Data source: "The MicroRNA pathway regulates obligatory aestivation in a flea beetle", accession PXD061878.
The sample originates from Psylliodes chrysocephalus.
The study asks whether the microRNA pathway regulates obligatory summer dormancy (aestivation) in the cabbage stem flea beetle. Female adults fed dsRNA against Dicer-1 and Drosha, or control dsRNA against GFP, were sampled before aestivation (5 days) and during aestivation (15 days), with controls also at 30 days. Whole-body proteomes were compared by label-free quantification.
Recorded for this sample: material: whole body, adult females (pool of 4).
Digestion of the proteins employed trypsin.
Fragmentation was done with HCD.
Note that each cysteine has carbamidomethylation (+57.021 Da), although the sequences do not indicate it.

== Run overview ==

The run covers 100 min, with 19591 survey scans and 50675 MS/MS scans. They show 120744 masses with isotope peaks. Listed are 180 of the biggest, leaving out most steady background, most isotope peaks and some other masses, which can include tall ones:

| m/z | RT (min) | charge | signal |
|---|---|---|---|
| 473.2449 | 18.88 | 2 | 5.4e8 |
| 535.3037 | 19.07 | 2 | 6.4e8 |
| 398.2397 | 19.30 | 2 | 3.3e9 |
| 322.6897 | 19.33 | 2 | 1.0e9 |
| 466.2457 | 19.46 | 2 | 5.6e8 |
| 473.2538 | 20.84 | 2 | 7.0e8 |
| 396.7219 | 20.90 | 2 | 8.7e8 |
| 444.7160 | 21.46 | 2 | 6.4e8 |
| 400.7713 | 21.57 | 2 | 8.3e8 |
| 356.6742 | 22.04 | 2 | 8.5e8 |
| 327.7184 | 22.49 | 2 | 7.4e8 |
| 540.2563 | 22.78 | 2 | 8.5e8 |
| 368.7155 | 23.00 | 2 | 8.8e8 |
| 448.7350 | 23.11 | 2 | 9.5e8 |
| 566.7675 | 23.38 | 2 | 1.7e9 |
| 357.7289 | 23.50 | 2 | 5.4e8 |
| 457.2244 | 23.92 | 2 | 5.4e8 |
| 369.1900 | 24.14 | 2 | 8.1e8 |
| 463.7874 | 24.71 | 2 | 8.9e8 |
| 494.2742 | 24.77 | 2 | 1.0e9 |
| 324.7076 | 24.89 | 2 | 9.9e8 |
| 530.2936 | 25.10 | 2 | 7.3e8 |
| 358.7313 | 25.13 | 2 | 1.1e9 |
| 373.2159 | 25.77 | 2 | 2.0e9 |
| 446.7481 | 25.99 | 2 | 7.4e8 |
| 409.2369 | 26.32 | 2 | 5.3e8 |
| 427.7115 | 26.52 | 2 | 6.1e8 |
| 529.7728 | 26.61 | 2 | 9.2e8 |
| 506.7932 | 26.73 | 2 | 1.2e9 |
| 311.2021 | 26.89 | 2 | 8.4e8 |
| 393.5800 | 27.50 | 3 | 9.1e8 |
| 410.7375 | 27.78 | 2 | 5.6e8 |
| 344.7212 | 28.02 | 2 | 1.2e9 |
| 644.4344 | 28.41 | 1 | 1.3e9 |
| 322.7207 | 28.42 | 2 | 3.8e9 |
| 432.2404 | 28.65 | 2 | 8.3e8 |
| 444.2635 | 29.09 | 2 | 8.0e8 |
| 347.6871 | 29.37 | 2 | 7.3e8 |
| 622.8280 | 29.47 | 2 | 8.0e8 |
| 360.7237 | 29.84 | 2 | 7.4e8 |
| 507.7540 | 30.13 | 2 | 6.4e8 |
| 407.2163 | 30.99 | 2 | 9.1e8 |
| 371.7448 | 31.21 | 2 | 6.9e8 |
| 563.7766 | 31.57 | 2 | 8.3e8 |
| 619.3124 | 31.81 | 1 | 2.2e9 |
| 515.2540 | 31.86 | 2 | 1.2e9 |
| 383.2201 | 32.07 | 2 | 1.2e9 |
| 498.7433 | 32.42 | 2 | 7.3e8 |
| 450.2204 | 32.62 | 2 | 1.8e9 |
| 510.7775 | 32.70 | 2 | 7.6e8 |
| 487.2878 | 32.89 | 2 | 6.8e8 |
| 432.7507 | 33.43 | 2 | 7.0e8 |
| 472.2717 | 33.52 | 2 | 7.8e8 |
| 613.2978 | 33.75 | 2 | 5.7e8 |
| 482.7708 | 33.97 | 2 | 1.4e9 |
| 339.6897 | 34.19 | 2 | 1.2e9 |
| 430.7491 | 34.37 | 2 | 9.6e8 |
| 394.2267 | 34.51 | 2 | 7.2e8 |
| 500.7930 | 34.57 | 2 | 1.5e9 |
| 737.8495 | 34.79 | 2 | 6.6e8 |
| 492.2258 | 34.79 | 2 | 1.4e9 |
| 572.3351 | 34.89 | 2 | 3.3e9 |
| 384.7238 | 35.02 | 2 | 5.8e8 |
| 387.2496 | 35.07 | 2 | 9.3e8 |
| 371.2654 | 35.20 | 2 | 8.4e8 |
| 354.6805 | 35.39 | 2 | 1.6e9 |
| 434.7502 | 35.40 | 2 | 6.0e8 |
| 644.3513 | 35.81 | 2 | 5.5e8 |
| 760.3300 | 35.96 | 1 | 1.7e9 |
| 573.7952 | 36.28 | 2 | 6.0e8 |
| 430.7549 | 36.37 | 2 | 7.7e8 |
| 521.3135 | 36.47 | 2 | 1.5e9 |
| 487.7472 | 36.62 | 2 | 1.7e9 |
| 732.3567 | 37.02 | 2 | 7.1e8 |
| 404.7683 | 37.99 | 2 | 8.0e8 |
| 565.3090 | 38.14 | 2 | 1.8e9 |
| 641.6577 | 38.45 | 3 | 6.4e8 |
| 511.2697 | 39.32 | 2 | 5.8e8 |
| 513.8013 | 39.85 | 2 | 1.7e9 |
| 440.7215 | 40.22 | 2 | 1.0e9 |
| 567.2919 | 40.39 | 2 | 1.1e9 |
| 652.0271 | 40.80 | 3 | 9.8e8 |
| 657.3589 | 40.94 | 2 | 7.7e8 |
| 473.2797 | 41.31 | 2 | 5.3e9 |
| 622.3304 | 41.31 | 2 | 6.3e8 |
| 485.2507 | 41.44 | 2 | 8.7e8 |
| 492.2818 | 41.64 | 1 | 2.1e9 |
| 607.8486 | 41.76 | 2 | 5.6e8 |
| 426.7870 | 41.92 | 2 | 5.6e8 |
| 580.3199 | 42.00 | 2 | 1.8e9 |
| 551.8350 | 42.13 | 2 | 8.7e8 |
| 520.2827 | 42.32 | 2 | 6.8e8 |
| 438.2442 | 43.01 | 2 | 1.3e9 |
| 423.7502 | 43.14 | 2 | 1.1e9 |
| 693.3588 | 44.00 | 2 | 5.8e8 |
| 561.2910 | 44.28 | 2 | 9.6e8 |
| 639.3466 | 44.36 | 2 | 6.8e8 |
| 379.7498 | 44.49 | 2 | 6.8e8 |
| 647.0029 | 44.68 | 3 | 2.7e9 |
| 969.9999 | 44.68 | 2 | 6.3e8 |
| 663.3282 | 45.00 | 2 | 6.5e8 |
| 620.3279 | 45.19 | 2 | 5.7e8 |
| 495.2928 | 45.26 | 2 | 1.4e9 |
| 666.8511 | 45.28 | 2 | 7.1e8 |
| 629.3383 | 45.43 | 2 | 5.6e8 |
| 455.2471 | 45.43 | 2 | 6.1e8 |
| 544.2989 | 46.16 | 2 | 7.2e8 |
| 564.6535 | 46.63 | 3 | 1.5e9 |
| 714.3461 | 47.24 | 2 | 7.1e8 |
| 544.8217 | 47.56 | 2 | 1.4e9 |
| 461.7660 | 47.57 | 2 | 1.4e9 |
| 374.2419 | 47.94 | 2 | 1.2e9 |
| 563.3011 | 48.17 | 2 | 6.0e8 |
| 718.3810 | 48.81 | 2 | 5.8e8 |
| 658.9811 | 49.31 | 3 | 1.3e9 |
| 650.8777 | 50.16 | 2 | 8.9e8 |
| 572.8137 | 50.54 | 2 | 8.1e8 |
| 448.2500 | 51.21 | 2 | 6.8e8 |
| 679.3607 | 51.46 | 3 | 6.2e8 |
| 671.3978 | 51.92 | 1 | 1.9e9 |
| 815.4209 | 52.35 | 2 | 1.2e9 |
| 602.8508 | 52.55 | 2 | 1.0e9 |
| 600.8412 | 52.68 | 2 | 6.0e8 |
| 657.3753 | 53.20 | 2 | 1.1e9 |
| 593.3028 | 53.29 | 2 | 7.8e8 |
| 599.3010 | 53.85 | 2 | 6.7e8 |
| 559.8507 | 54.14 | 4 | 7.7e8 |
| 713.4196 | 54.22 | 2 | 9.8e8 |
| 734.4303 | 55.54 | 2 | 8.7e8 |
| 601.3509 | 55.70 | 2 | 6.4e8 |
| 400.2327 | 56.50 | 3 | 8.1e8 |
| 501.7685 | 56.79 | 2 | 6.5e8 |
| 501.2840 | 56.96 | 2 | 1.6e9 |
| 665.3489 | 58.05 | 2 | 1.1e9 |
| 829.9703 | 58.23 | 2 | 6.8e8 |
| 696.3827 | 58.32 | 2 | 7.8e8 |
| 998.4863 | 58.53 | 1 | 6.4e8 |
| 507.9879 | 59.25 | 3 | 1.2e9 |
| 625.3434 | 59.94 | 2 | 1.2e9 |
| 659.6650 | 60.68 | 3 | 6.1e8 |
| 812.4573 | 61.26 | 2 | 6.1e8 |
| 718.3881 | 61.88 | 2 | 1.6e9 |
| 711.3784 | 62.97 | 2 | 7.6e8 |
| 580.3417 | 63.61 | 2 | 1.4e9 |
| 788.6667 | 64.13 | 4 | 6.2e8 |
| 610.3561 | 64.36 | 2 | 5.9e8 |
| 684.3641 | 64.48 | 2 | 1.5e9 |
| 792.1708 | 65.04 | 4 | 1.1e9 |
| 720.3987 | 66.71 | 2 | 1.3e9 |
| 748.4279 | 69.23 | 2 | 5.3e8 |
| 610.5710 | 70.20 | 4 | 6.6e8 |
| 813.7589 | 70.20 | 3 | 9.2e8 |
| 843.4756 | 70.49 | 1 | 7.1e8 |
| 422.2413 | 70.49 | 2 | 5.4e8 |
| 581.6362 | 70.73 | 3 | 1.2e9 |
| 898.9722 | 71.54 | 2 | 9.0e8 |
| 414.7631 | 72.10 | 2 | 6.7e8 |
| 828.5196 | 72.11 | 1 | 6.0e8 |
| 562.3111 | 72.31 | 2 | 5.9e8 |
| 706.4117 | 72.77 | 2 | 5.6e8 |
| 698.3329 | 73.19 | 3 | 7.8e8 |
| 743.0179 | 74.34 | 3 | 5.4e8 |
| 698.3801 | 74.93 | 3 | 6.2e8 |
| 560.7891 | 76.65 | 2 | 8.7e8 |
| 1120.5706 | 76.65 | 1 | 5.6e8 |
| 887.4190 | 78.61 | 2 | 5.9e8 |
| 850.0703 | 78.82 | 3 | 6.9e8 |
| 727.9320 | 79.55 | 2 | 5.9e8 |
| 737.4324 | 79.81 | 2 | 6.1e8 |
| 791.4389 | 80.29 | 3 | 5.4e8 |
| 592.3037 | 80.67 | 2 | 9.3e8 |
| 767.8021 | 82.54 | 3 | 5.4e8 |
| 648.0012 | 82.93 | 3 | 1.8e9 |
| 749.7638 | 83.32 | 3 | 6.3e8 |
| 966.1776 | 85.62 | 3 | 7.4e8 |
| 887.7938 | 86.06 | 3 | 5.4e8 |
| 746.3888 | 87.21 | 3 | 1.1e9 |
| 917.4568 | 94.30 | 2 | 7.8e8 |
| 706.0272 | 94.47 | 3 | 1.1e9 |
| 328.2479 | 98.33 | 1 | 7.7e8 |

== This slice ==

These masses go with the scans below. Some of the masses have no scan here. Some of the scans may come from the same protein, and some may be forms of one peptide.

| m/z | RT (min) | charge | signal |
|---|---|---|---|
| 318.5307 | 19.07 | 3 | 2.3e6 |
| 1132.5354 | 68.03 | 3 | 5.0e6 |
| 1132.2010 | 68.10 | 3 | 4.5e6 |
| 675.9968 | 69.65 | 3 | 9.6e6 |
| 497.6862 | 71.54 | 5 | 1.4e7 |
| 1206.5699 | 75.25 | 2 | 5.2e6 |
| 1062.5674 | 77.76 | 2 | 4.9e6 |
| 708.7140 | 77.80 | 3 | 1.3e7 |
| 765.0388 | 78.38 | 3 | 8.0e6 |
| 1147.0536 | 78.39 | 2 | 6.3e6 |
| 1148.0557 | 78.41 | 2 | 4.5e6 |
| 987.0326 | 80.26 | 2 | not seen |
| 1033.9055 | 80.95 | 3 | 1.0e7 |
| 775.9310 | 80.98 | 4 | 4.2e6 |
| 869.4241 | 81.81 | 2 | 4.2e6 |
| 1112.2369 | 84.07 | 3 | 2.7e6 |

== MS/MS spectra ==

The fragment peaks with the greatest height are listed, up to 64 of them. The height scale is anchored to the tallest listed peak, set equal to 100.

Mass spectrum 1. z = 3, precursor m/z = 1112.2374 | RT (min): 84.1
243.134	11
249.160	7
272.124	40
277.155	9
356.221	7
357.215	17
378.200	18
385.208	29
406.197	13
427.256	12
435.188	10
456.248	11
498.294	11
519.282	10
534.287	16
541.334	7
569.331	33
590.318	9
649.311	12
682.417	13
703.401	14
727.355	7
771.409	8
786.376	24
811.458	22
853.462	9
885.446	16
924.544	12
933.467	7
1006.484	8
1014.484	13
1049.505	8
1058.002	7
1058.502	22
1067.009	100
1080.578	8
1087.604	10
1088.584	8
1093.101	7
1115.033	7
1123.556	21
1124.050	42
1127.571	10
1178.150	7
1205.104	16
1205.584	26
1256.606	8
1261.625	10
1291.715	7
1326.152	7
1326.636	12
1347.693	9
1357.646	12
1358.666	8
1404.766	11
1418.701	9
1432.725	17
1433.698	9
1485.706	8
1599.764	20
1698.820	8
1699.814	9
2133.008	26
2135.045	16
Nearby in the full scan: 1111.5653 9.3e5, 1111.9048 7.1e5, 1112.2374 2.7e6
Assignment: DVGILALELYIPSSYVNQTELEVHDGVSSGK selected as M+2 - 99%
Peak assignments:
243.134	11	int(LE)
249.160	7	int(LY-CO)
272.124	40	b3
277.155	9	int(LY)
356.221	7	int(LEL)
357.215	17	a4
378.200	18	y4
385.208	29	b4
406.197	13	int(ELY)
427.256	12	int(LALE)
435.188	10	int(PSSY)
456.248	11	?
498.294	11	b5
519.282	10	int(LELY)
534.287	16	y6
541.334	7	a6
569.331	33	b6
590.318	9	?
649.311	12	y7
682.417	13	b7
703.401	14	?
727.355	7	?
771.409	8	?
786.376	24	y8
811.458	22	b8
853.462	9	?
885.446	16	y9
924.544	12	b9
933.467	7	?
1006.484	8	?
1014.484	13	y10
1049.505	8	?
1058.002	7	y20-H2O(2+)
1058.502	22	y20-NH3(2+)
1067.009	100	y20(2+)
1080.578	8	?
1087.604	10	b10
1088.584	8	?
1093.101	7	?
1115.033	7	y21-NH3(2+)
1123.556	21	y21(2+)
1124.050	42	y21(2+) 13C
1127.571	10	y11
1178.150	7	?
1205.104	16	?
1205.584	26	?
1256.606	8	y12
1261.625	10	y23(2+)
1291.715	7	?
1326.152	7	y24(2+)
1326.636	12	?
1347.693	9	?
1357.646	12	y13
1358.666	8	?
1404.766	11	?
1418.701	9	?
1432.725	17	?
1433.698	9	?
1485.706	8	y14
1599.764	20	y15
1698.820	8	y16
1699.814	9	y16 13C
2133.008	26	y20
2135.045	16	?

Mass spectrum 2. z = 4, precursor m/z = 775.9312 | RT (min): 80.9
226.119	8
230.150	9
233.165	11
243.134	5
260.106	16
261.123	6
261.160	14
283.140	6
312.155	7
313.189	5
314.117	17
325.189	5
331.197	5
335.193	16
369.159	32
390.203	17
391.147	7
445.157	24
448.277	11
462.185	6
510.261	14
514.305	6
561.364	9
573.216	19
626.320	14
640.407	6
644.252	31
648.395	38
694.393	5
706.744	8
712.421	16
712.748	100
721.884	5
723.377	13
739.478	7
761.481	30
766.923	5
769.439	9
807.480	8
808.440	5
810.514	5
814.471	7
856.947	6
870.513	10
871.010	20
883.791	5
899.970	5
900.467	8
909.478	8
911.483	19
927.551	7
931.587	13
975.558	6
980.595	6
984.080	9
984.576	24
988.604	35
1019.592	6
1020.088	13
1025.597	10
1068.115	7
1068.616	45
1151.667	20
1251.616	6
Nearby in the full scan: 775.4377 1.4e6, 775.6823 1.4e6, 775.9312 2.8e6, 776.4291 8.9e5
Assignment: TKPSLLVASQVGNTYTSSLYGGLISLLSTK selected as M+2 - 85%
Peak assignments:
226.119	8	?
230.150	9	b2
233.165	11	?
243.134	5	?
260.106	16	?
261.123	6	?
261.160	14	?
283.140	6	?
312.155	7	?
313.189	5	int(KPS)
314.117	17	?
325.189	5	?
331.197	5	?
335.193	16	y3
369.159	32	?
390.203	17	?
391.147	7	?
445.157	24	?
448.277	11	y4
462.185	6	?
510.261	14	?
514.305	6	?
561.364	9	y5
573.216	19	?
626.320	14	?
640.407	6	b6
644.252	31	?
648.395	38	y6
694.393	5	?
706.744	8	?
712.421	16	?
712.748	100	?
721.884	5	?
723.377	13	?
739.478	7	b7
761.481	30	y7
766.923	5	?
769.439	9	?
807.480	8	?
808.440	5	?
810.514	5	b8
814.471	7	?
856.947	6	?
870.513	10	?
871.010	20	?
883.791	5	?
899.970	5	?
900.467	8	?
909.478	8	b18-NH3(2+)
911.483	19	?
927.551	7	?
931.587	13	y9
975.558	6	?
980.595	6	?
984.080	9	?
984.576	24	?
988.604	35	y10
1019.592	6	?
1020.088	13	?
1025.597	10	b10
1068.115	7	?
1068.616	45	?
1151.667	20	y11
1251.616	6	?

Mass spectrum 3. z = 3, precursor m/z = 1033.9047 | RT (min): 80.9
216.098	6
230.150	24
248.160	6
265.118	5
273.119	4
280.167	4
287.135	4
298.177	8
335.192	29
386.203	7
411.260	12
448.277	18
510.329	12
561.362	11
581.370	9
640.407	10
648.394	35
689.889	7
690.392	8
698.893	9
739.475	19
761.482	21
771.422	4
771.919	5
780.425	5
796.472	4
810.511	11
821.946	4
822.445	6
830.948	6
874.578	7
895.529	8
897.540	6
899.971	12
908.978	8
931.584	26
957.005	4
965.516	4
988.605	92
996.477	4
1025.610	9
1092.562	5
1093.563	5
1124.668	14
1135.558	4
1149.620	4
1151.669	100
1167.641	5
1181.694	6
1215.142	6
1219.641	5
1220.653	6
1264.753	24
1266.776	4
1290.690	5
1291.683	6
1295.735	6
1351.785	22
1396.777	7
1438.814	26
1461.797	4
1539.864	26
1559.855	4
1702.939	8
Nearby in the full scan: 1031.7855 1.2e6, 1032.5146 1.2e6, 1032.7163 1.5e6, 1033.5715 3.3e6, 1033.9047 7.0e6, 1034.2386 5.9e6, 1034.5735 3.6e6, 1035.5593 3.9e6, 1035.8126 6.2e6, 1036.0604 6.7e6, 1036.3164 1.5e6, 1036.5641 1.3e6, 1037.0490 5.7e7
Assignment: TKPSLLVASQVGNTYTSSLYGGLISLLSTK selected as M+1 - 99%
Peak assignments:
216.098	6	int(SQ)
230.150	24	b2
248.160	6	y2
265.118	5	int(TY)
273.119	4	int(GNT)
280.167	4	int(PSL-H2O)
287.135	4	int(ASQ)
298.177	8	int(PSL)
335.192	29	y3
386.203	7	int(VASQ)
411.260	12	int(PSLL)
448.277	18	y4
510.329	12	int(PSLLV)
561.362	11	y5
581.370	9	int(PSLLVA)
640.407	10	b6
648.394	35	y6
689.889	7	b14-H2O(2+)
690.392	8	b14-H2O(2+) 13C
698.893	9	b14(2+)
739.475	19	b7
761.482	21	y7
771.422	4	b15-H2O(2+)
771.919	5	b15-NH3(2+)
780.425	5	b15(2+)
796.472	4	?
810.511	11	b8
821.946	4	b16-H2O(2+)
822.445	6	b16-NH3(2+)
830.948	6	b16(2+)
874.578	7	?
895.529	8	?
897.540	6	b9
899.971	12	?
908.978	8	b18-H2O(2+)
931.584	26	y9
957.005	4	?
965.516	4	b19-H2O(2+)
988.605	92	y10
996.477	4	?
1025.610	9	b10
1092.562	5	?
1093.563	5	?
1124.668	14	b11
1135.558	4	?
1149.620	4	?
1151.669	100	y11
1167.641	5	?
1181.694	6	b12
1215.142	6	?
1219.641	5	?
1220.653	6	?
1264.753	24	y12
1266.776	4	?
1290.690	5	?
1291.683	6	?
1295.735	6	b13
1351.785	22	y13
1396.777	7	b14
1438.814	26	y14
1461.797	4	?
1539.864	26	y15
1559.855	4	b15
1702.939	8	y16

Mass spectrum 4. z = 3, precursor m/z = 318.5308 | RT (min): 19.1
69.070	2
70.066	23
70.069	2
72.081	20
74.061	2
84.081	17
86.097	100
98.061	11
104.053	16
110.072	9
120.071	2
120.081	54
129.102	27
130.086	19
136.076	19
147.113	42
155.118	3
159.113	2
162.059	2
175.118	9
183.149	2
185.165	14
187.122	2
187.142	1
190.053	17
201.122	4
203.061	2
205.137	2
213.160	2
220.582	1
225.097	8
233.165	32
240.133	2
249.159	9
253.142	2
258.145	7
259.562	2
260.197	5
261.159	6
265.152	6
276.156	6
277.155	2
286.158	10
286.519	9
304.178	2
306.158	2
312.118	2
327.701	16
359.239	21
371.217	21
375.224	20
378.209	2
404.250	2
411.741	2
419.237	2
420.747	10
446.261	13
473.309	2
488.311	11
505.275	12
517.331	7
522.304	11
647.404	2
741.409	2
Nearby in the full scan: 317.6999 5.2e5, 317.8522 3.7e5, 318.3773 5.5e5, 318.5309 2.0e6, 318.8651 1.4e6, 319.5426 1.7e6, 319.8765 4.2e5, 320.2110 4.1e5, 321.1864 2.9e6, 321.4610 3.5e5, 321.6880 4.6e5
Assignment: IVSHLGSLK - 99%
Peak assignments:
69.070	2	?
70.066	23	?
70.069	2	?
72.081	20	V immonium
74.061	2	y1(2+)
84.081	17	K-NH3 immonium
86.097	100	L/I immonium
98.061	11	?
104.053	16	?
110.072	9	H immonium
120.071	2	?
120.081	54	?
129.102	27	y1-H2O
130.086	19	y1-NH3
136.076	19	?
147.113	42	y1
155.118	3	?
159.113	2	?
162.059	2	?
175.118	9	?
183.149	2	?
185.165	14	a2
187.122	2	?
187.142	1	?
190.053	17	?
201.122	4	?
203.061	2	?
205.137	2	?
213.160	2	b2
220.582	1	?
225.097	8	?
233.165	32	?
240.133	2	int(LGS-H2O)
249.159	9	?
253.142	2	?
258.145	7	int(LGS)
259.562	2	?
260.197	5	y2
261.159	6	?
265.152	6	?
276.156	6	?
277.155	2	?
286.158	10	?
286.519	9	?
304.178	2	b6(2+)
306.158	2	?
312.118	2	?
327.701	16	y6(2+)
359.239	21	?
371.217	21	y7(2+)
375.224	20	?
378.209	2	?
404.250	2	y4
411.741	2	y8-H2O(2+)
419.237	2	b4-H2O
420.747	10	y8(2+)
446.261	13	?
473.309	2	?
488.311	11	?
505.275	12	?
517.331	7	y5
522.304	11	?
647.404	2	?
741.409	2	?

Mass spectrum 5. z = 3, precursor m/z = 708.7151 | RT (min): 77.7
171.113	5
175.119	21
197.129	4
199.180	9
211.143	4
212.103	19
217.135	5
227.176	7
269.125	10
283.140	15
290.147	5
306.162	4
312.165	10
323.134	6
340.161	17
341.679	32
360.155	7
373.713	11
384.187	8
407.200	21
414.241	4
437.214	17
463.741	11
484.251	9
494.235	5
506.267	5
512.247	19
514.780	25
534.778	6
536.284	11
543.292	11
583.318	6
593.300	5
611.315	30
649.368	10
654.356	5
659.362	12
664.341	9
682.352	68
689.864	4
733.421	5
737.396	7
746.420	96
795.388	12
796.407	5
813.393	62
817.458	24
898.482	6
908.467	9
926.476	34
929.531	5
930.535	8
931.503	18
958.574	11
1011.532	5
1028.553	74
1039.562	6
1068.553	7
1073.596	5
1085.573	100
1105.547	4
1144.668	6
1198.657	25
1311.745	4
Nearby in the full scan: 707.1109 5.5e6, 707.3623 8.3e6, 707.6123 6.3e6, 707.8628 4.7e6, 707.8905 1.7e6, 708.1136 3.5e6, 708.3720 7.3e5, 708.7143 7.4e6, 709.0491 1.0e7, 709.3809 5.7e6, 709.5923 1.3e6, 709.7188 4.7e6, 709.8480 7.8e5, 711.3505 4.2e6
Assignment: PTGGAGAVAMLIGPNAPLVFDR - 99%
Peak assignments:
171.113	5	a2
175.119	21	y1
197.129	4	?
199.180	9	int(LI-CO)
211.143	4	int(PL)
212.103	19	int(PN)
217.135	5	?
227.176	7	int(LI)
269.125	10	int(GPN)
283.140	15	int(PNA)
290.147	5	y2
306.162	4	?
312.165	10	?
323.134	6	?
340.161	17	int(GPNA)
341.679	32	?
360.155	7	?
373.713	11	y6(2+)
384.187	8	b5
407.200	21	?
414.241	4	?
437.214	17	y3
463.741	11	?
484.251	9	a7
494.235	5	b7-H2O
506.267	5	y9-NH3(2+)
512.247	19	b7
514.780	25	y9(2+)
534.778	6	y10-NH3(2+)
536.284	11	y4
543.292	11	y10(2+)
583.318	6	a8
593.300	5	b8-H2O
611.315	30	b8
649.368	10	y5
654.356	5	a9
659.362	12	?
664.341	9	b9-H2O
682.352	68	b9
689.864	4	?
733.421	5	?
737.396	7	?
746.420	96	y6
795.388	12	b10-H2O
796.407	5	?
813.393	62	b10
817.458	24	y7
898.482	6	a11
908.467	9	b11-H2O
926.476	34	b11
929.531	5	?
930.535	8	?
931.503	18	y8
958.574	11	?
1011.532	5	y9-NH3
1028.553	74	y9
1039.562	6	b12
1068.553	7	y10-NH3
1073.596	5	?
1085.573	100	y10
1105.547	4	?
1144.668	6	?
1198.657	25	y11
1311.745	4	y12

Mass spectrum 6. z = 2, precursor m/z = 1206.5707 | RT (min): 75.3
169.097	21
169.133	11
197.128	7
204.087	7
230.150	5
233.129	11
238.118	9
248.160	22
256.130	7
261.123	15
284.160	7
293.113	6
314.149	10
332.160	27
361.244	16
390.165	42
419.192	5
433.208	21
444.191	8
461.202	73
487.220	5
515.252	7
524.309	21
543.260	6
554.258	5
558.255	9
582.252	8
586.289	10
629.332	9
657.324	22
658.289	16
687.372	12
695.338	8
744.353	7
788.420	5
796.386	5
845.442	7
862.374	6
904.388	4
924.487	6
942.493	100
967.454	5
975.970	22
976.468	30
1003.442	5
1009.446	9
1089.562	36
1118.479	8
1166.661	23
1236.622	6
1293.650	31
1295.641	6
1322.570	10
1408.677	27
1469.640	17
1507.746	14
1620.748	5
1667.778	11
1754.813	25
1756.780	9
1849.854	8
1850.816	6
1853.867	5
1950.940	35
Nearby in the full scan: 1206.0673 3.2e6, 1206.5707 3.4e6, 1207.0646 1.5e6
Assignment: APYEPVSCVDGFFPGTYYLTK selected as M+1 - 99%
Peak assignments:
169.097	21	b2
169.133	11	int(PV-CO)
197.128	7	int(PV)
204.087	7	?
230.150	5	y2-H2O
233.129	11	int(PY-CO)
238.118	9	int(PGT-H2O)
248.160	22	y2
256.130	7	int(PGT)
261.123	15	int(PY)
284.160	7	int(PVS)
293.113	6	int(YE)
314.149	10	b3-H2O
332.160	27	b3
361.244	16	y3
390.165	42	int(PYE)
419.192	5	int(VDGF)
433.208	21	a4
444.191	8	int(PVSC)
461.202	73	b4
487.220	5	int(PYEP)
515.252	7	?
524.309	21	y4
543.260	6	int(PVSCV)
554.258	5	?
558.255	9	b5
582.252	8	int(PGTYY)
586.289	10	int(PYEPV)
629.332	9	a6
657.324	22	b6
658.289	16	int(PVSCVD)
687.372	12	y5
695.338	8	int(PGTYYL)
744.353	7	b7
788.420	5	y6
796.386	5	?
845.442	7	y7
862.374	6	?
904.388	4	b8
924.487	6	y8-H2O
942.493	100	y8
967.454	5	y17-NH3(2+)
975.970	22	y17(2+)
976.468	30	y17(2+) 13C
1003.442	5	?
1009.446	9	?
1089.562	36	y9
1118.479	8	b10
1166.661	23	?
1236.622	6	y10
1293.650	31	y11
1295.641	6	?
1322.570	10	b12
1408.677	27	y12
1469.640	17	b13
1507.746	14	y13
1620.748	5	?
1667.778	11	y14
1754.813	25	y15
1756.780	9	?
1849.854	8	?
1850.816	6	?
1853.867	5	y16
1950.940	35	y17

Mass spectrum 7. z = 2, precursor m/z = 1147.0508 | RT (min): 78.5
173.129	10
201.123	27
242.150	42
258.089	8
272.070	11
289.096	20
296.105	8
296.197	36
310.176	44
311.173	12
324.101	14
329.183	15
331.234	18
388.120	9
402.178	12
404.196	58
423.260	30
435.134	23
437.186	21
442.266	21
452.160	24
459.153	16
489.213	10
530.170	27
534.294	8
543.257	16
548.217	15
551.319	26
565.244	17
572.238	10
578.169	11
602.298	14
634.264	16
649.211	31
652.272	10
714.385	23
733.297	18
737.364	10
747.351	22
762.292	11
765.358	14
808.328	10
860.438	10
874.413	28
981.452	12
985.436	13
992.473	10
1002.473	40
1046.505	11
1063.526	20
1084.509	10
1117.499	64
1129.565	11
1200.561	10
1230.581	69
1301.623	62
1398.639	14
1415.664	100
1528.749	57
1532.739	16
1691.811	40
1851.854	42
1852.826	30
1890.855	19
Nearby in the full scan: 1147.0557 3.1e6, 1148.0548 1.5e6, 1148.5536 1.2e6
Assignment: LSIQCYLNALDQCYQLYK - 99%
Peak assignments:
173.129	10	a2
201.123	27	b2
242.150	42	int(IQ)
258.089	8	?
272.070	11	?
289.096	20	int(QC)
296.105	8	int(CY-CO)
296.197	36	b3-H2O
310.176	44	y2
311.173	12	int(SIQ-H2O)
324.101	14	int(CY)
329.183	15	int(SIQ)
331.234	18	?
388.120	9	?
402.178	12	int(IQC)
404.196	58	?
423.260	30	y3
435.134	23	?
437.186	21	int(CYL)
442.266	21	b4
452.160	24	int(QCY)
459.153	16	?
489.213	10	int(SIQC)
530.170	27	?
534.294	8	y4-NH3
543.257	16	?
548.217	15	?
551.319	26	y4
565.244	17	int(IQCY)
572.238	10	?
578.169	11	?
602.298	14	b5
634.264	16	?
649.211	31	?
652.272	10	?
714.385	23	y5
733.297	18	?
737.364	10	a6
747.351	22	b6-H2O
762.292	11	?
765.358	14	b6
808.328	10	?
860.438	10	b7-H2O
874.413	28	y6
981.452	12	y15-H2O(2+)
985.436	13	y7-NH3
992.473	10	?
1002.473	40	y7
1046.505	11	b9-NH3
1063.526	20	b9
1084.509	10	?
1117.499	64	y8
1129.565	11	?
1200.561	10	?
1230.581	69	y9
1301.623	62	y10
1398.639	14	y11-NH3
1415.664	100	y11
1528.749	57	y12
1532.739	16	?
1691.811	40	y13
1851.854	42	y14
1852.826	30	b15-H2O
1890.855	19	?

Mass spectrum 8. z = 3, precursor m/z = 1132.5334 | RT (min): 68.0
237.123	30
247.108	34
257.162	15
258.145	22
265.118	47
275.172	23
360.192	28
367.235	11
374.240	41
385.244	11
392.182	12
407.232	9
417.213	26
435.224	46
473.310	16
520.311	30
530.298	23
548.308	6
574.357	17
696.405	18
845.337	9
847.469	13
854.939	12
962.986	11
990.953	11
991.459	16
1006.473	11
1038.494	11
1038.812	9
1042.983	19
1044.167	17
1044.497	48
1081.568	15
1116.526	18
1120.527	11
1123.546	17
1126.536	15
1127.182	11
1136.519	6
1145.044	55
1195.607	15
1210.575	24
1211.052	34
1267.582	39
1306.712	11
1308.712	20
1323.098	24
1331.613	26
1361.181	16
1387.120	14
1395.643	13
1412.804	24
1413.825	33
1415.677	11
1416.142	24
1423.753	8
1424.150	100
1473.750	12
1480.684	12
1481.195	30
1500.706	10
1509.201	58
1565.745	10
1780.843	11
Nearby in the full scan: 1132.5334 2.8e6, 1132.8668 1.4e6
Assignment: YTIGLGQQNMGFCTDREDINSFCLTVVQK selected as M+1 - 99%
Peak assignments:
237.123	30	a2
247.108	34	b2-H2O
257.162	15	y2-H2O
258.145	22	y2-NH3
265.118	47	b2
275.172	23	y2
360.192	28	b3-H2O
367.235	11	?
374.240	41	y3
385.244	11	int(TIGL)
392.182	12	?
407.232	9	a4
417.213	26	b4-H2O
435.224	46	b4
473.310	16	y4
520.311	30	a5
530.298	23	b5-H2O
548.308	6	b5
574.357	17	y5
696.405	18	?
845.337	9	?
847.469	13	y7
854.939	12	y14(2+)
962.986	11	y16(2+)
990.953	11	?
991.459	16	?
1006.473	11	y26(3+)
1038.494	11	?
1038.812	9	?
1042.983	19	y17(2+)
1044.167	17	y27(3+)
1044.497	48	y27(3+) 13C
1081.568	15	y9
1116.526	18	y18(2+)
1120.527	11	?
1123.546	17	?
1126.536	15	precursor-NH3(3+)
1127.182	11	?
1136.519	6	y19-NH3(2+)
1145.044	55	y19(2+)
1195.607	15	y10
1210.575	24	y20(2+)
1211.052	34	?
1267.582	39	y21(2+)
1306.712	11	?
1308.712	20	y11
1323.098	24	y22-NH3(2+)
1331.613	26	y22(2+)
1361.181	16	?
1387.120	14	y23-NH3(2+)
1395.643	13	y23(2+)
1412.804	24	?
1413.825	33	?
1415.677	11	?
1416.142	24	?
1423.753	8	y12
1424.150	100	y24(2+)
1473.750	12	?
1480.684	12	y25(2+)
1481.195	30	y25(2+) 13C
1500.706	10	y26-NH3(2+)
1509.201	58	y26(2+)
1565.745	10	y27(2+)
1780.843	11	?

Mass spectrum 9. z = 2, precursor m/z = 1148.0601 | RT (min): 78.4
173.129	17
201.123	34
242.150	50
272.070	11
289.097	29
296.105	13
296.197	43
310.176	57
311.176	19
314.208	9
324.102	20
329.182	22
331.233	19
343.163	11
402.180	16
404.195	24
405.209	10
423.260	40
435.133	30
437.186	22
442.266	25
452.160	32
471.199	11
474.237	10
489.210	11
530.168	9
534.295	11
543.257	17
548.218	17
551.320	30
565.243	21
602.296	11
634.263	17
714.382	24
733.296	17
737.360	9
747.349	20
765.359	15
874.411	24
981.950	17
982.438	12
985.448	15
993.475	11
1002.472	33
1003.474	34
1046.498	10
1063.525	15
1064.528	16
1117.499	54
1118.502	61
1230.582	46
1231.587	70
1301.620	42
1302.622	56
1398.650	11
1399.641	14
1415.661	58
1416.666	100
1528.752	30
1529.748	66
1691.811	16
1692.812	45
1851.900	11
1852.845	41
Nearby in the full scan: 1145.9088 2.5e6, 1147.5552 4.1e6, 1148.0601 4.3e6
Assignment: LSIQCYLNALDQCYQLYK selected as M+2 - 99%
Peak assignments:
173.129	17	a2
201.123	34	b2
242.150	50	int(IQ)
272.070	11	?
289.097	29	int(QC)
296.105	13	int(CY-CO)
296.197	43	b3-H2O
310.176	57	y2
311.176	19	?
314.208	9	b3
324.102	20	int(CY)
329.182	22	int(SIQ)
331.233	19	?
343.163	11	?
402.180	16	int(IQC)
404.195	24	?
405.209	10	?
423.260	40	y3
435.133	30	?
437.186	22	int(CYL)
442.266	25	b4
452.160	32	int(QCY)
471.199	11	?
474.237	10	?
489.210	11	int(SIQC)
530.168	9	?
534.295	11	y4-NH3
543.257	17	?
548.218	17	?
551.320	30	y4
565.243	21	int(IQCY)
602.296	11	b5
634.263	17	?
714.382	24	y5
733.296	17	?
737.360	9	a6
747.349	20	b6-H2O
765.359	15	b6
874.411	24	y6
981.950	17	?
982.438	12	?
985.448	15	y7-NH3
993.475	11	?
1002.472	33	y7
1003.474	34	y7 13C
1046.498	10	b9-NH3
1063.525	15	b9
1064.528	16	b9 13C
1117.499	54	y8
1118.502	61	y8 13C
1230.582	46	y9
1231.587	70	y9 13C
1301.620	42	y10
1302.622	56	y10 13C
1398.650	11	?
1399.641	14	?
1415.661	58	y11
1416.666	100	y11 13C
1528.752	30	y12
1529.748	66	y12 13C
1691.811	16	y13
1692.812	45	y13 13C
1851.900	11	?
1852.845	41	b15-H2O

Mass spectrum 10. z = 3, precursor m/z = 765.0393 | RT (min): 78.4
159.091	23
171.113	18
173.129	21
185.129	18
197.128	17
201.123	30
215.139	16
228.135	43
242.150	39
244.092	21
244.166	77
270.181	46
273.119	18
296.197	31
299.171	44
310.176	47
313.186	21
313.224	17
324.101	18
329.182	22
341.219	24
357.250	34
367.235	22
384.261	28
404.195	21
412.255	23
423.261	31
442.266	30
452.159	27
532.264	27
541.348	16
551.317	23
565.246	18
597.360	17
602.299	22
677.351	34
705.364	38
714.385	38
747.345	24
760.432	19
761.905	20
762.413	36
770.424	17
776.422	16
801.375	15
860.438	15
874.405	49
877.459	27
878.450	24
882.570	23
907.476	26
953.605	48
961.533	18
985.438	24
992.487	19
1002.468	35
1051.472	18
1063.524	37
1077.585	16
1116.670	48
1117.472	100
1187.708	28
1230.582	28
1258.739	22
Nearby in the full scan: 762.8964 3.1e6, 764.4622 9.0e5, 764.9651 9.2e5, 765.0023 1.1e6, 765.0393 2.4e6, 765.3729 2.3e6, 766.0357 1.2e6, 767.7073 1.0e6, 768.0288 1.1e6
Same neutral mass as scan 7, at another charge and at about the same time. Recurring here: that scan's b9, y2, y3, y4, y5, y6, y7 and y9.
Assignment: LSIQCYLNALDQCYQLYK - 99%
Peak assignments:
159.091	23	?
171.113	18	?
173.129	21	a2
185.129	18	?
197.128	17	?
201.123	30	b2
215.139	16	?
228.135	43	?
242.150	39	?
244.092	21	?
244.166	77	?
270.181	46	?
273.119	18	?
296.197	31	b3-H2O
299.171	44	int(LNA)
310.176	47	y2
313.186	21	?
313.224	17	?
324.101	18	?
329.182	22	int(SIQ)
341.219	24	?
357.250	34	?
367.235	22	?
384.261	28	?
404.195	21	?
412.255	23	?
423.261	31	y3
442.266	30	b4
452.159	27	int(QCY)
532.264	27	?
541.348	16	?
551.317	23	y4
565.246	18	int(IQCY)
597.360	17	?
602.299	22	b5
677.351	34	?
705.364	38	?
714.385	38	y5
747.345	24	b6-H2O
760.432	19	?
761.905	20	?
762.413	36	?
770.424	17	?
776.422	16	?
801.375	15	?
860.438	15	b7-H2O
874.405	49	y6
877.459	27	?
878.450	24	b7
882.570	23	?
907.476	26	?
953.605	48	?
961.533	18	?
985.438	24	y7-NH3
992.487	19	b8
1002.468	35	y7
1051.472	18	?
1063.524	37	b9
1077.585	16	?
1116.670	48	?
1117.472	100	?
1187.708	28	?
1230.582	28	y9
1258.739	22	?
Another precursor seems to contribute: LGVAAYAEALLVIPK [z=2] - b2 171.113, y2 244.166, b3 270.181, b4 341.219, y3 357.250, b5 412.255, y8 882.570, y9 953.605, y10 1116.670, y11 1187.708, y12 1258.739

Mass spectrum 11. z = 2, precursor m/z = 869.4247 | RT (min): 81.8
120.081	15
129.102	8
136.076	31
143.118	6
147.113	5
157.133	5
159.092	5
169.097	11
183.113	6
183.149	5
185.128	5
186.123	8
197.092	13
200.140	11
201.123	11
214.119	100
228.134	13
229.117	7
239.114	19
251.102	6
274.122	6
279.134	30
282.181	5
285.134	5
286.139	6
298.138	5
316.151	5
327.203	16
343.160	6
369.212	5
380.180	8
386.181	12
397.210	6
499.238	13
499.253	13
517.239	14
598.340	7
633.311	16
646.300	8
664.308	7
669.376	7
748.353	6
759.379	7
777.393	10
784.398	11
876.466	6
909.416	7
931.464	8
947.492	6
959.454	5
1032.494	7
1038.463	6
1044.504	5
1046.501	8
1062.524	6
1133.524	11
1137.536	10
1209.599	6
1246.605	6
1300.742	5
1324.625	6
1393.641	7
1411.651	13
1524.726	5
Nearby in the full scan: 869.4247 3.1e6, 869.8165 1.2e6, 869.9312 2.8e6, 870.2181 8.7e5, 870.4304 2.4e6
Assignment: VNLSDFDAVLFHTPY - 99%
Peak assignments:
120.081	15	F immonium
129.102	8	?
136.076	31	Y immonium
143.118	6	?
147.113	5	?
157.133	5	?
159.092	5	?
169.097	11	?
183.113	6	int(LS-H2O)
183.149	5	?
185.128	5	?
186.123	8	a2
197.092	13	b2-NH3
200.140	11	int(NL-CO)
201.123	11	int(LS)
214.119	100	b2
228.134	13	int(NL)
229.117	7	?
239.114	19	int(HT)
251.102	6	?
274.122	6	?
279.134	30	y2
282.181	5	?
285.134	5	int(FH)
286.139	6	int(DAV)
298.138	5	int(LSD-H2O)
316.151	5	int(LSD)
327.203	16	b3
343.160	6	?
369.212	5	?
380.180	8	y3
386.181	12	int(FHT)
397.210	6	b4-NH3
499.238	13	?
499.253	13	?
517.239	14	y4
598.340	7	?
633.311	16	?
646.300	8	y5-H2O
664.308	7	y5
669.376	7	?
748.353	6	?
759.379	7	y6-H2O
777.393	10	y6
784.398	11	?
876.466	6	y7
909.416	7	?
931.464	8	?
947.492	6	y8
959.454	5	?
1032.494	7	?
1038.463	6	?
1044.504	5	y9-H2O
1046.501	8	?
1062.524	6	y9
1133.524	11	?
1137.536	10	?
1209.599	6	y10
1246.605	6	?
1300.742	5	?
1324.625	6	y11
1393.641	7	y12-H2O
1411.651	13	y12
1524.726	5	y13

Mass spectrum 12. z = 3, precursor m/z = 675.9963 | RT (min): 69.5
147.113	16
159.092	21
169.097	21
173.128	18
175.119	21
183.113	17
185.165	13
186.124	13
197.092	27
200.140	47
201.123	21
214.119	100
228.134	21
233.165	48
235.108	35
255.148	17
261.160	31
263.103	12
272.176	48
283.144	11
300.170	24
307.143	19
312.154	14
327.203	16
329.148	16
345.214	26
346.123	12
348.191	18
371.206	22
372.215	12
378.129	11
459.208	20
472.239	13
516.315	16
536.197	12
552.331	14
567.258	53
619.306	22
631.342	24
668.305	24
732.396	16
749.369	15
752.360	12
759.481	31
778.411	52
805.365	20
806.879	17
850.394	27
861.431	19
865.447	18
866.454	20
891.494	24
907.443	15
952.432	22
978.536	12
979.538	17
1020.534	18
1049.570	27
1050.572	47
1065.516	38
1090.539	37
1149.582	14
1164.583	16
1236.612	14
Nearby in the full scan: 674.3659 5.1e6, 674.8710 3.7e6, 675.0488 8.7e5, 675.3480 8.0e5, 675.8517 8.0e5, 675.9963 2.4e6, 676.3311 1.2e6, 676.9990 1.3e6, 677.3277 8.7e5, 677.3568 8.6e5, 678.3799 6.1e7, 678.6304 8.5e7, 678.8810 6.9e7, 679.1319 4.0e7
Against scan 11, the neutral mass is about 288.13 Da heavier. The peaks in common include that scan's b2 and b3. Moved by the same mass: that scan's y2 to 567.258 (y4 here), y3 to 668.305 (y5 here), y4 to 805.365 (y6 here), y5 to 952.432 (y7 here), y6 to 1065.516 (y8 here).
Assignment: VNLSDFDAVLFHTPYCK - 99%
Peak assignments:
147.113	16	y1
159.092	21	?
169.097	21	?
173.128	18	?
175.119	21	?
183.113	17	?
185.165	13	?
186.124	13	a2
197.092	27	b2-NH3
200.140	47	?
201.123	21	?
214.119	100	b2
228.134	21	?
233.165	48	?
235.108	35	?
255.148	17	?
261.160	31	?
263.103	12	?
272.176	48	?
283.144	11	?
300.170	24	?
307.143	19	y2
312.154	14	?
327.203	16	b3
329.148	16	?
345.214	26	?
346.123	12	?
348.191	18	?
371.206	22	?
372.215	12	?
378.129	11	int(DFD)
459.208	20	?
472.239	13	?
516.315	16	?
536.197	12	?
552.331	14	?
567.258	53	y4
619.306	22	?
631.342	24	?
668.305	24	y5
732.396	16	?
749.369	15	y12(2+)
752.360	12	?
759.481	31	?
778.411	52	?
805.365	20	y6
806.879	17	y13(2+)
850.394	27	y14(2+)
861.431	19	?
865.447	18	?
866.454	20	?
891.494	24	?
907.443	15	?
952.432	22	y7
978.536	12	?
979.538	17	?
1020.534	18	?
1049.570	27	?
1050.572	47	?
1065.516	38	y8
1090.539	37	?
1149.582	14	?
1164.583	16	y9
1236.612	14	?

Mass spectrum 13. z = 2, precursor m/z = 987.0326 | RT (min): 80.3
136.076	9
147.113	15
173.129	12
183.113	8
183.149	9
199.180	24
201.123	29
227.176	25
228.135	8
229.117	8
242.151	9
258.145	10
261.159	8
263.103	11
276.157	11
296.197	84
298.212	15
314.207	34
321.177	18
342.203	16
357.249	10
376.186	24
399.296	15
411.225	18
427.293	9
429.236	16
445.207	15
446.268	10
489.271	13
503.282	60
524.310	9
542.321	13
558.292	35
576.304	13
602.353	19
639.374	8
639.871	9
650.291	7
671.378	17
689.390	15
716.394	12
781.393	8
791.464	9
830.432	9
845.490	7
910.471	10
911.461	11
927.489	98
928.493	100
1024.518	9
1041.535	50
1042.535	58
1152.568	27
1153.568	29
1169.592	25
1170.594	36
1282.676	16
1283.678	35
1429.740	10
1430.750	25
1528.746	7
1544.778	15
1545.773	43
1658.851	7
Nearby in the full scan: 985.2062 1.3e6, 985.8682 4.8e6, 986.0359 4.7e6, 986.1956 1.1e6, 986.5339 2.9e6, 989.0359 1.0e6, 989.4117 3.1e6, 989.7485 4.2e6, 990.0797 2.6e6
Assignment: LSLIDFLQNPNNVGGLEK selected as M+2 - 99%
Peak assignments:
136.076	9	?
147.113	15	y1
173.129	12	a2
183.113	8	b2-H2O
183.149	9	?
199.180	24	int(LI-CO)
201.123	29	b2
227.176	25	int(LI)
228.135	8	int(GGL)
229.117	8	int(ID)
242.151	9	int(LQ)
258.145	10	y2-H2O
261.159	8	int(FL)
263.103	11	int(DF)
276.157	11	y2
296.197	84	b3-H2O
298.212	15	?
314.207	34	b3
321.177	18	?
342.203	16	int(LID)
357.249	10	?
376.186	24	int(IDF)
399.296	15	a4
411.225	18	?
427.293	9	b4
429.236	16	y4-NH3
445.207	15	?
446.268	10	y4
489.271	13	int(LIDF)
503.282	60	y5
524.310	9	b5-H2O
542.321	13	b5
558.292	35	?
576.304	13	?
602.353	19	y6
639.374	8	?
639.871	9	?
650.291	7	?
671.378	17	b6-H2O
689.390	15	b6
716.394	12	y7
781.393	8	?
791.464	9	?
830.432	9	y8
845.490	7	?
910.471	10	y9-NH3
911.461	11	?
927.489	98	y9
928.493	100	y9 13C
1024.518	9	y10-NH3
1041.535	50	y10
1042.535	58	y10 13C
1152.568	27	y11-NH3
1153.568	29	y11-NH3 13C
1169.592	25	y11
1170.594	36	y11 13C
1282.676	16	y12
1283.678	35	y12 13C
1429.740	10	y13
1430.750	25	y13 13C
1528.746	7	?
1544.778	15	y14
1545.773	43	y14 13C
1658.851	7	?

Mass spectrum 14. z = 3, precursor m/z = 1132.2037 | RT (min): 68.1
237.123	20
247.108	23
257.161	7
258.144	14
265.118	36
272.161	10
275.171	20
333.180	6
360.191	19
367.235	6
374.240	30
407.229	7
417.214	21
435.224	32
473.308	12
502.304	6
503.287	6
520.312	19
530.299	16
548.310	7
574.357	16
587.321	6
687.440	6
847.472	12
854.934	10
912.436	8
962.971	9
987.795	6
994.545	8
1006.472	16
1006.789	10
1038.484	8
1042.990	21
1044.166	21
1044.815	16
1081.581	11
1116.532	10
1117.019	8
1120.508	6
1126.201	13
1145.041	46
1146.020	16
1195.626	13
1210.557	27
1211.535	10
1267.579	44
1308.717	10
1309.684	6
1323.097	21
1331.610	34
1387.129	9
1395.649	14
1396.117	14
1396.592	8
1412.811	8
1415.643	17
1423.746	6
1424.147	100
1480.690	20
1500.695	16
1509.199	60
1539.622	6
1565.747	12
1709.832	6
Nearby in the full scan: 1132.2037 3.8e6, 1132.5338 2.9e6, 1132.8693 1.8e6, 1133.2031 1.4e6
Assignment: YTIGLGQQNMGFCTDREDINSFCLTVVQK - 99%
Peak assignments:
237.123	20	a2
247.108	23	b2-H2O
257.161	7	y2-H2O
258.144	14	y2-NH3
265.118	36	b2
272.161	10	int(TIG)
275.171	20	y2
333.180	6	?
360.191	19	b3-H2O
367.235	6	?
374.240	30	y3
407.229	7	a4
417.214	21	b4-H2O
435.224	32	b4
473.308	12	y4
502.304	6	?
503.287	6	?
520.312	19	a5
530.299	16	b5-H2O
548.310	7	b5
574.357	16	y5
587.321	6	b6-H2O
687.440	6	y6
847.472	12	y7
854.934	10	y14(2+)
912.436	8	?
962.971	9	y16(2+)
987.795	6	?
994.545	8	y8
1006.472	16	y26(3+)
1006.789	10	?
1038.484	8	?
1042.990	21	y17(2+)
1044.166	21	y27(3+)
1044.815	16	?
1081.581	11	y9
1116.532	10	y18(2+)
1117.019	8	?
1120.508	6	?
1126.201	13	precursor-H2O(3+)
1145.041	46	y19(2+)
1146.020	16	?
1195.626	13	y10
1210.557	27	y20(2+)
1211.535	10	?
1267.579	44	y21(2+)
1308.717	10	y11
1309.684	6	?
1323.097	21	y22-NH3(2+)
1331.610	34	y22(2+)
1387.129	9	y23-NH3(2+)
1395.649	14	y23(2+)
1396.117	14	?
1396.592	8	?
1412.811	8	?
1415.643	17	y24-NH3(2+)
1423.746	6	y12
1424.147	100	y24(2+)
1480.690	20	y25(2+)
1500.695	16	y26-NH3(2+)
1509.199	60	y26(2+)
1539.622	6	?
1565.747	12	y27(2+)
1709.832	6	?

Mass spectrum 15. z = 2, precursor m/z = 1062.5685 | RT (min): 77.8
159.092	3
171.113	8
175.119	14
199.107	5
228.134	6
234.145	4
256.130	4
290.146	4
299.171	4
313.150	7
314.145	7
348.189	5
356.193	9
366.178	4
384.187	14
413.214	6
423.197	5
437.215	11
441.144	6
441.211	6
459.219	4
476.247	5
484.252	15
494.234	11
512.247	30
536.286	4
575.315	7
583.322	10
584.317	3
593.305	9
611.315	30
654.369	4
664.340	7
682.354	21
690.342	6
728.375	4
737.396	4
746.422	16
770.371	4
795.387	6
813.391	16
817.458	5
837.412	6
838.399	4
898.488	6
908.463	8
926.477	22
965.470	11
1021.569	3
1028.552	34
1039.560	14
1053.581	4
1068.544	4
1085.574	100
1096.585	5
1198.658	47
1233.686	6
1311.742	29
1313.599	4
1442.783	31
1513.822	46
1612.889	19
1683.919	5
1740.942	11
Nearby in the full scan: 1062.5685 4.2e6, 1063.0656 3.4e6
The same neutral mass as scan 5, in a different charge state and at about the same time. The peaks in common include scan 5's y3, y4, y6, y7, y9, y10, y11 and y12.
Assignment: PTGGAGAVAMLIGPNAPLVFDR - 99%
Peak assignments:
159.092	3	?
171.113	8	a2
175.119	14	y1
199.107	5	b2
228.134	6	a3
234.145	4	?
256.130	4	b3
290.146	4	y2
299.171	4	int(AGAV)
313.150	7	b4
314.145	7	?
348.189	5	?
356.193	9	a5
366.178	4	b5-H2O
384.187	14	b5
413.214	6	a6
423.197	5	b6-H2O
437.215	11	y3
441.144	6	?
441.211	6	b6
459.219	4	?
476.247	5	?
484.252	15	a7
494.234	11	b7-H2O
512.247	30	b7
536.286	4	y4
575.315	7	?
583.322	10	a8
584.317	3	?
593.305	9	b8-H2O
611.315	30	b8
654.369	4	?
664.340	7	b9-H2O
682.354	21	b9
690.342	6	?
728.375	4	?
737.396	4	?
746.422	16	y6
770.371	4	?
795.387	6	b10-H2O
813.391	16	b10
817.458	5	y7
837.412	6	?
838.399	4	?
898.488	6	a11
908.463	8	b11-H2O
926.477	22	b11
965.470	11	?
1021.569	3	?
1028.552	34	y9
1039.560	14	b12
1053.581	4	?
1068.544	4	y10-NH3
1085.574	100	y10
1096.585	5	b13
1198.658	47	y11
1233.686	6	?
1311.742	29	y12
1313.599	4	?
1442.783	31	y13
1513.822	46	y14
1612.889	19	y15
1683.919	5	y16
1740.942	11	y17

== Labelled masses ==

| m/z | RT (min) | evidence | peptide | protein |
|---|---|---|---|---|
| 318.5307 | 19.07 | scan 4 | IVSHLGSLK | Hydroxymethylglutaryl-CoA synthase (A0A9P0G6E1) |
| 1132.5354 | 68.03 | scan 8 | YTIGLGQQNMGFCTDREDINSFCLTVVQK selected as M+1 | Hydroxymethylglutaryl-CoA synthase (A0A9P0G6E1) |
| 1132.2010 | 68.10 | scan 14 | YTIGLGQQNMGFCTDREDINSFCLTVVQK | Hydroxymethylglutaryl-CoA synthase (A0A9P0G6E1) |
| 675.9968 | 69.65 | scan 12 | VNLSDFDAVLFHTPYCK | Hydroxymethylglutaryl-CoA synthase (A0A9P0G6E1) |
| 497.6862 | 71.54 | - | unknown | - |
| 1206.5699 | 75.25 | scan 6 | APYEPVSCVDGFFPGTYYLTK selected as M+1 | Hydroxymethylglutaryl-CoA synthase (A0A9P0G6E1) |
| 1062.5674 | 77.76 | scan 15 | PTGGAGAVAMLIGPNAPLVFDR | Hydroxymethylglutaryl-CoA synthase (A0A9P0G6E1) |
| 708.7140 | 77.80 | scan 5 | PTGGAGAVAMLIGPNAPLVFDR | Hydroxymethylglutaryl-CoA synthase (A0A9P0G6E1) |
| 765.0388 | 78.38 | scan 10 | LSIQCYLNALDQCYQLYK | Hydroxymethylglutaryl-CoA synthase (A0A9P0G6E1) |
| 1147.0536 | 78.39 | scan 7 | LSIQCYLNALDQCYQLYK | Hydroxymethylglutaryl-CoA synthase (A0A9P0G6E1) |
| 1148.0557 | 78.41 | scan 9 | LSIQCYLNALDQCYQLYK selected as M+2 | Hydroxymethylglutaryl-CoA synthase (A0A9P0G6E1) |
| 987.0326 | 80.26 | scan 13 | LSLIDFLQNPNNVGGLEK selected as M+2 | Hydroxymethylglutaryl-CoA synthase (A0A9P0G6E1) |
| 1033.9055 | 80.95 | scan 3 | TKPSLLVASQVGNTYTSSLYGGLISLLSTK selected as M+1 | Hydroxymethylglutaryl-CoA synthase (A0A9P0G6E1) |
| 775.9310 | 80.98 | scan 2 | TKPSLLVASQVGNTYTSSLYGGLISLLSTK selected as M+2 | Hydroxymethylglutaryl-CoA synthase (A0A9P0G6E1) |
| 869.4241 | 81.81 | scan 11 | VNLSDFDAVLFHTPY | Hydroxymethylglutaryl-CoA synthase (A0A9P0G6E1) |
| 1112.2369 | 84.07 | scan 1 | DVGILALELYIPSSYVNQTELEVHDGVSSGK selected as M+2 | Hydroxymethylglutaryl-CoA synthase (A0A9P0G6E1) |

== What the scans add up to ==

- Scans 1, 2, 3, 4, 5, 6, 7, 8, 9, 10, 11, 12, 13, 14 and 15: 10 peptides of Hydroxymethylglutaryl-CoA synthase (PSYICH_LOCUS77, A0A9P0G6E1). These scans cover residues 7-66, 161-182, 211-228, 239-255, 264-281, 312-341, 378-386 and 414-434 of its 454 residues.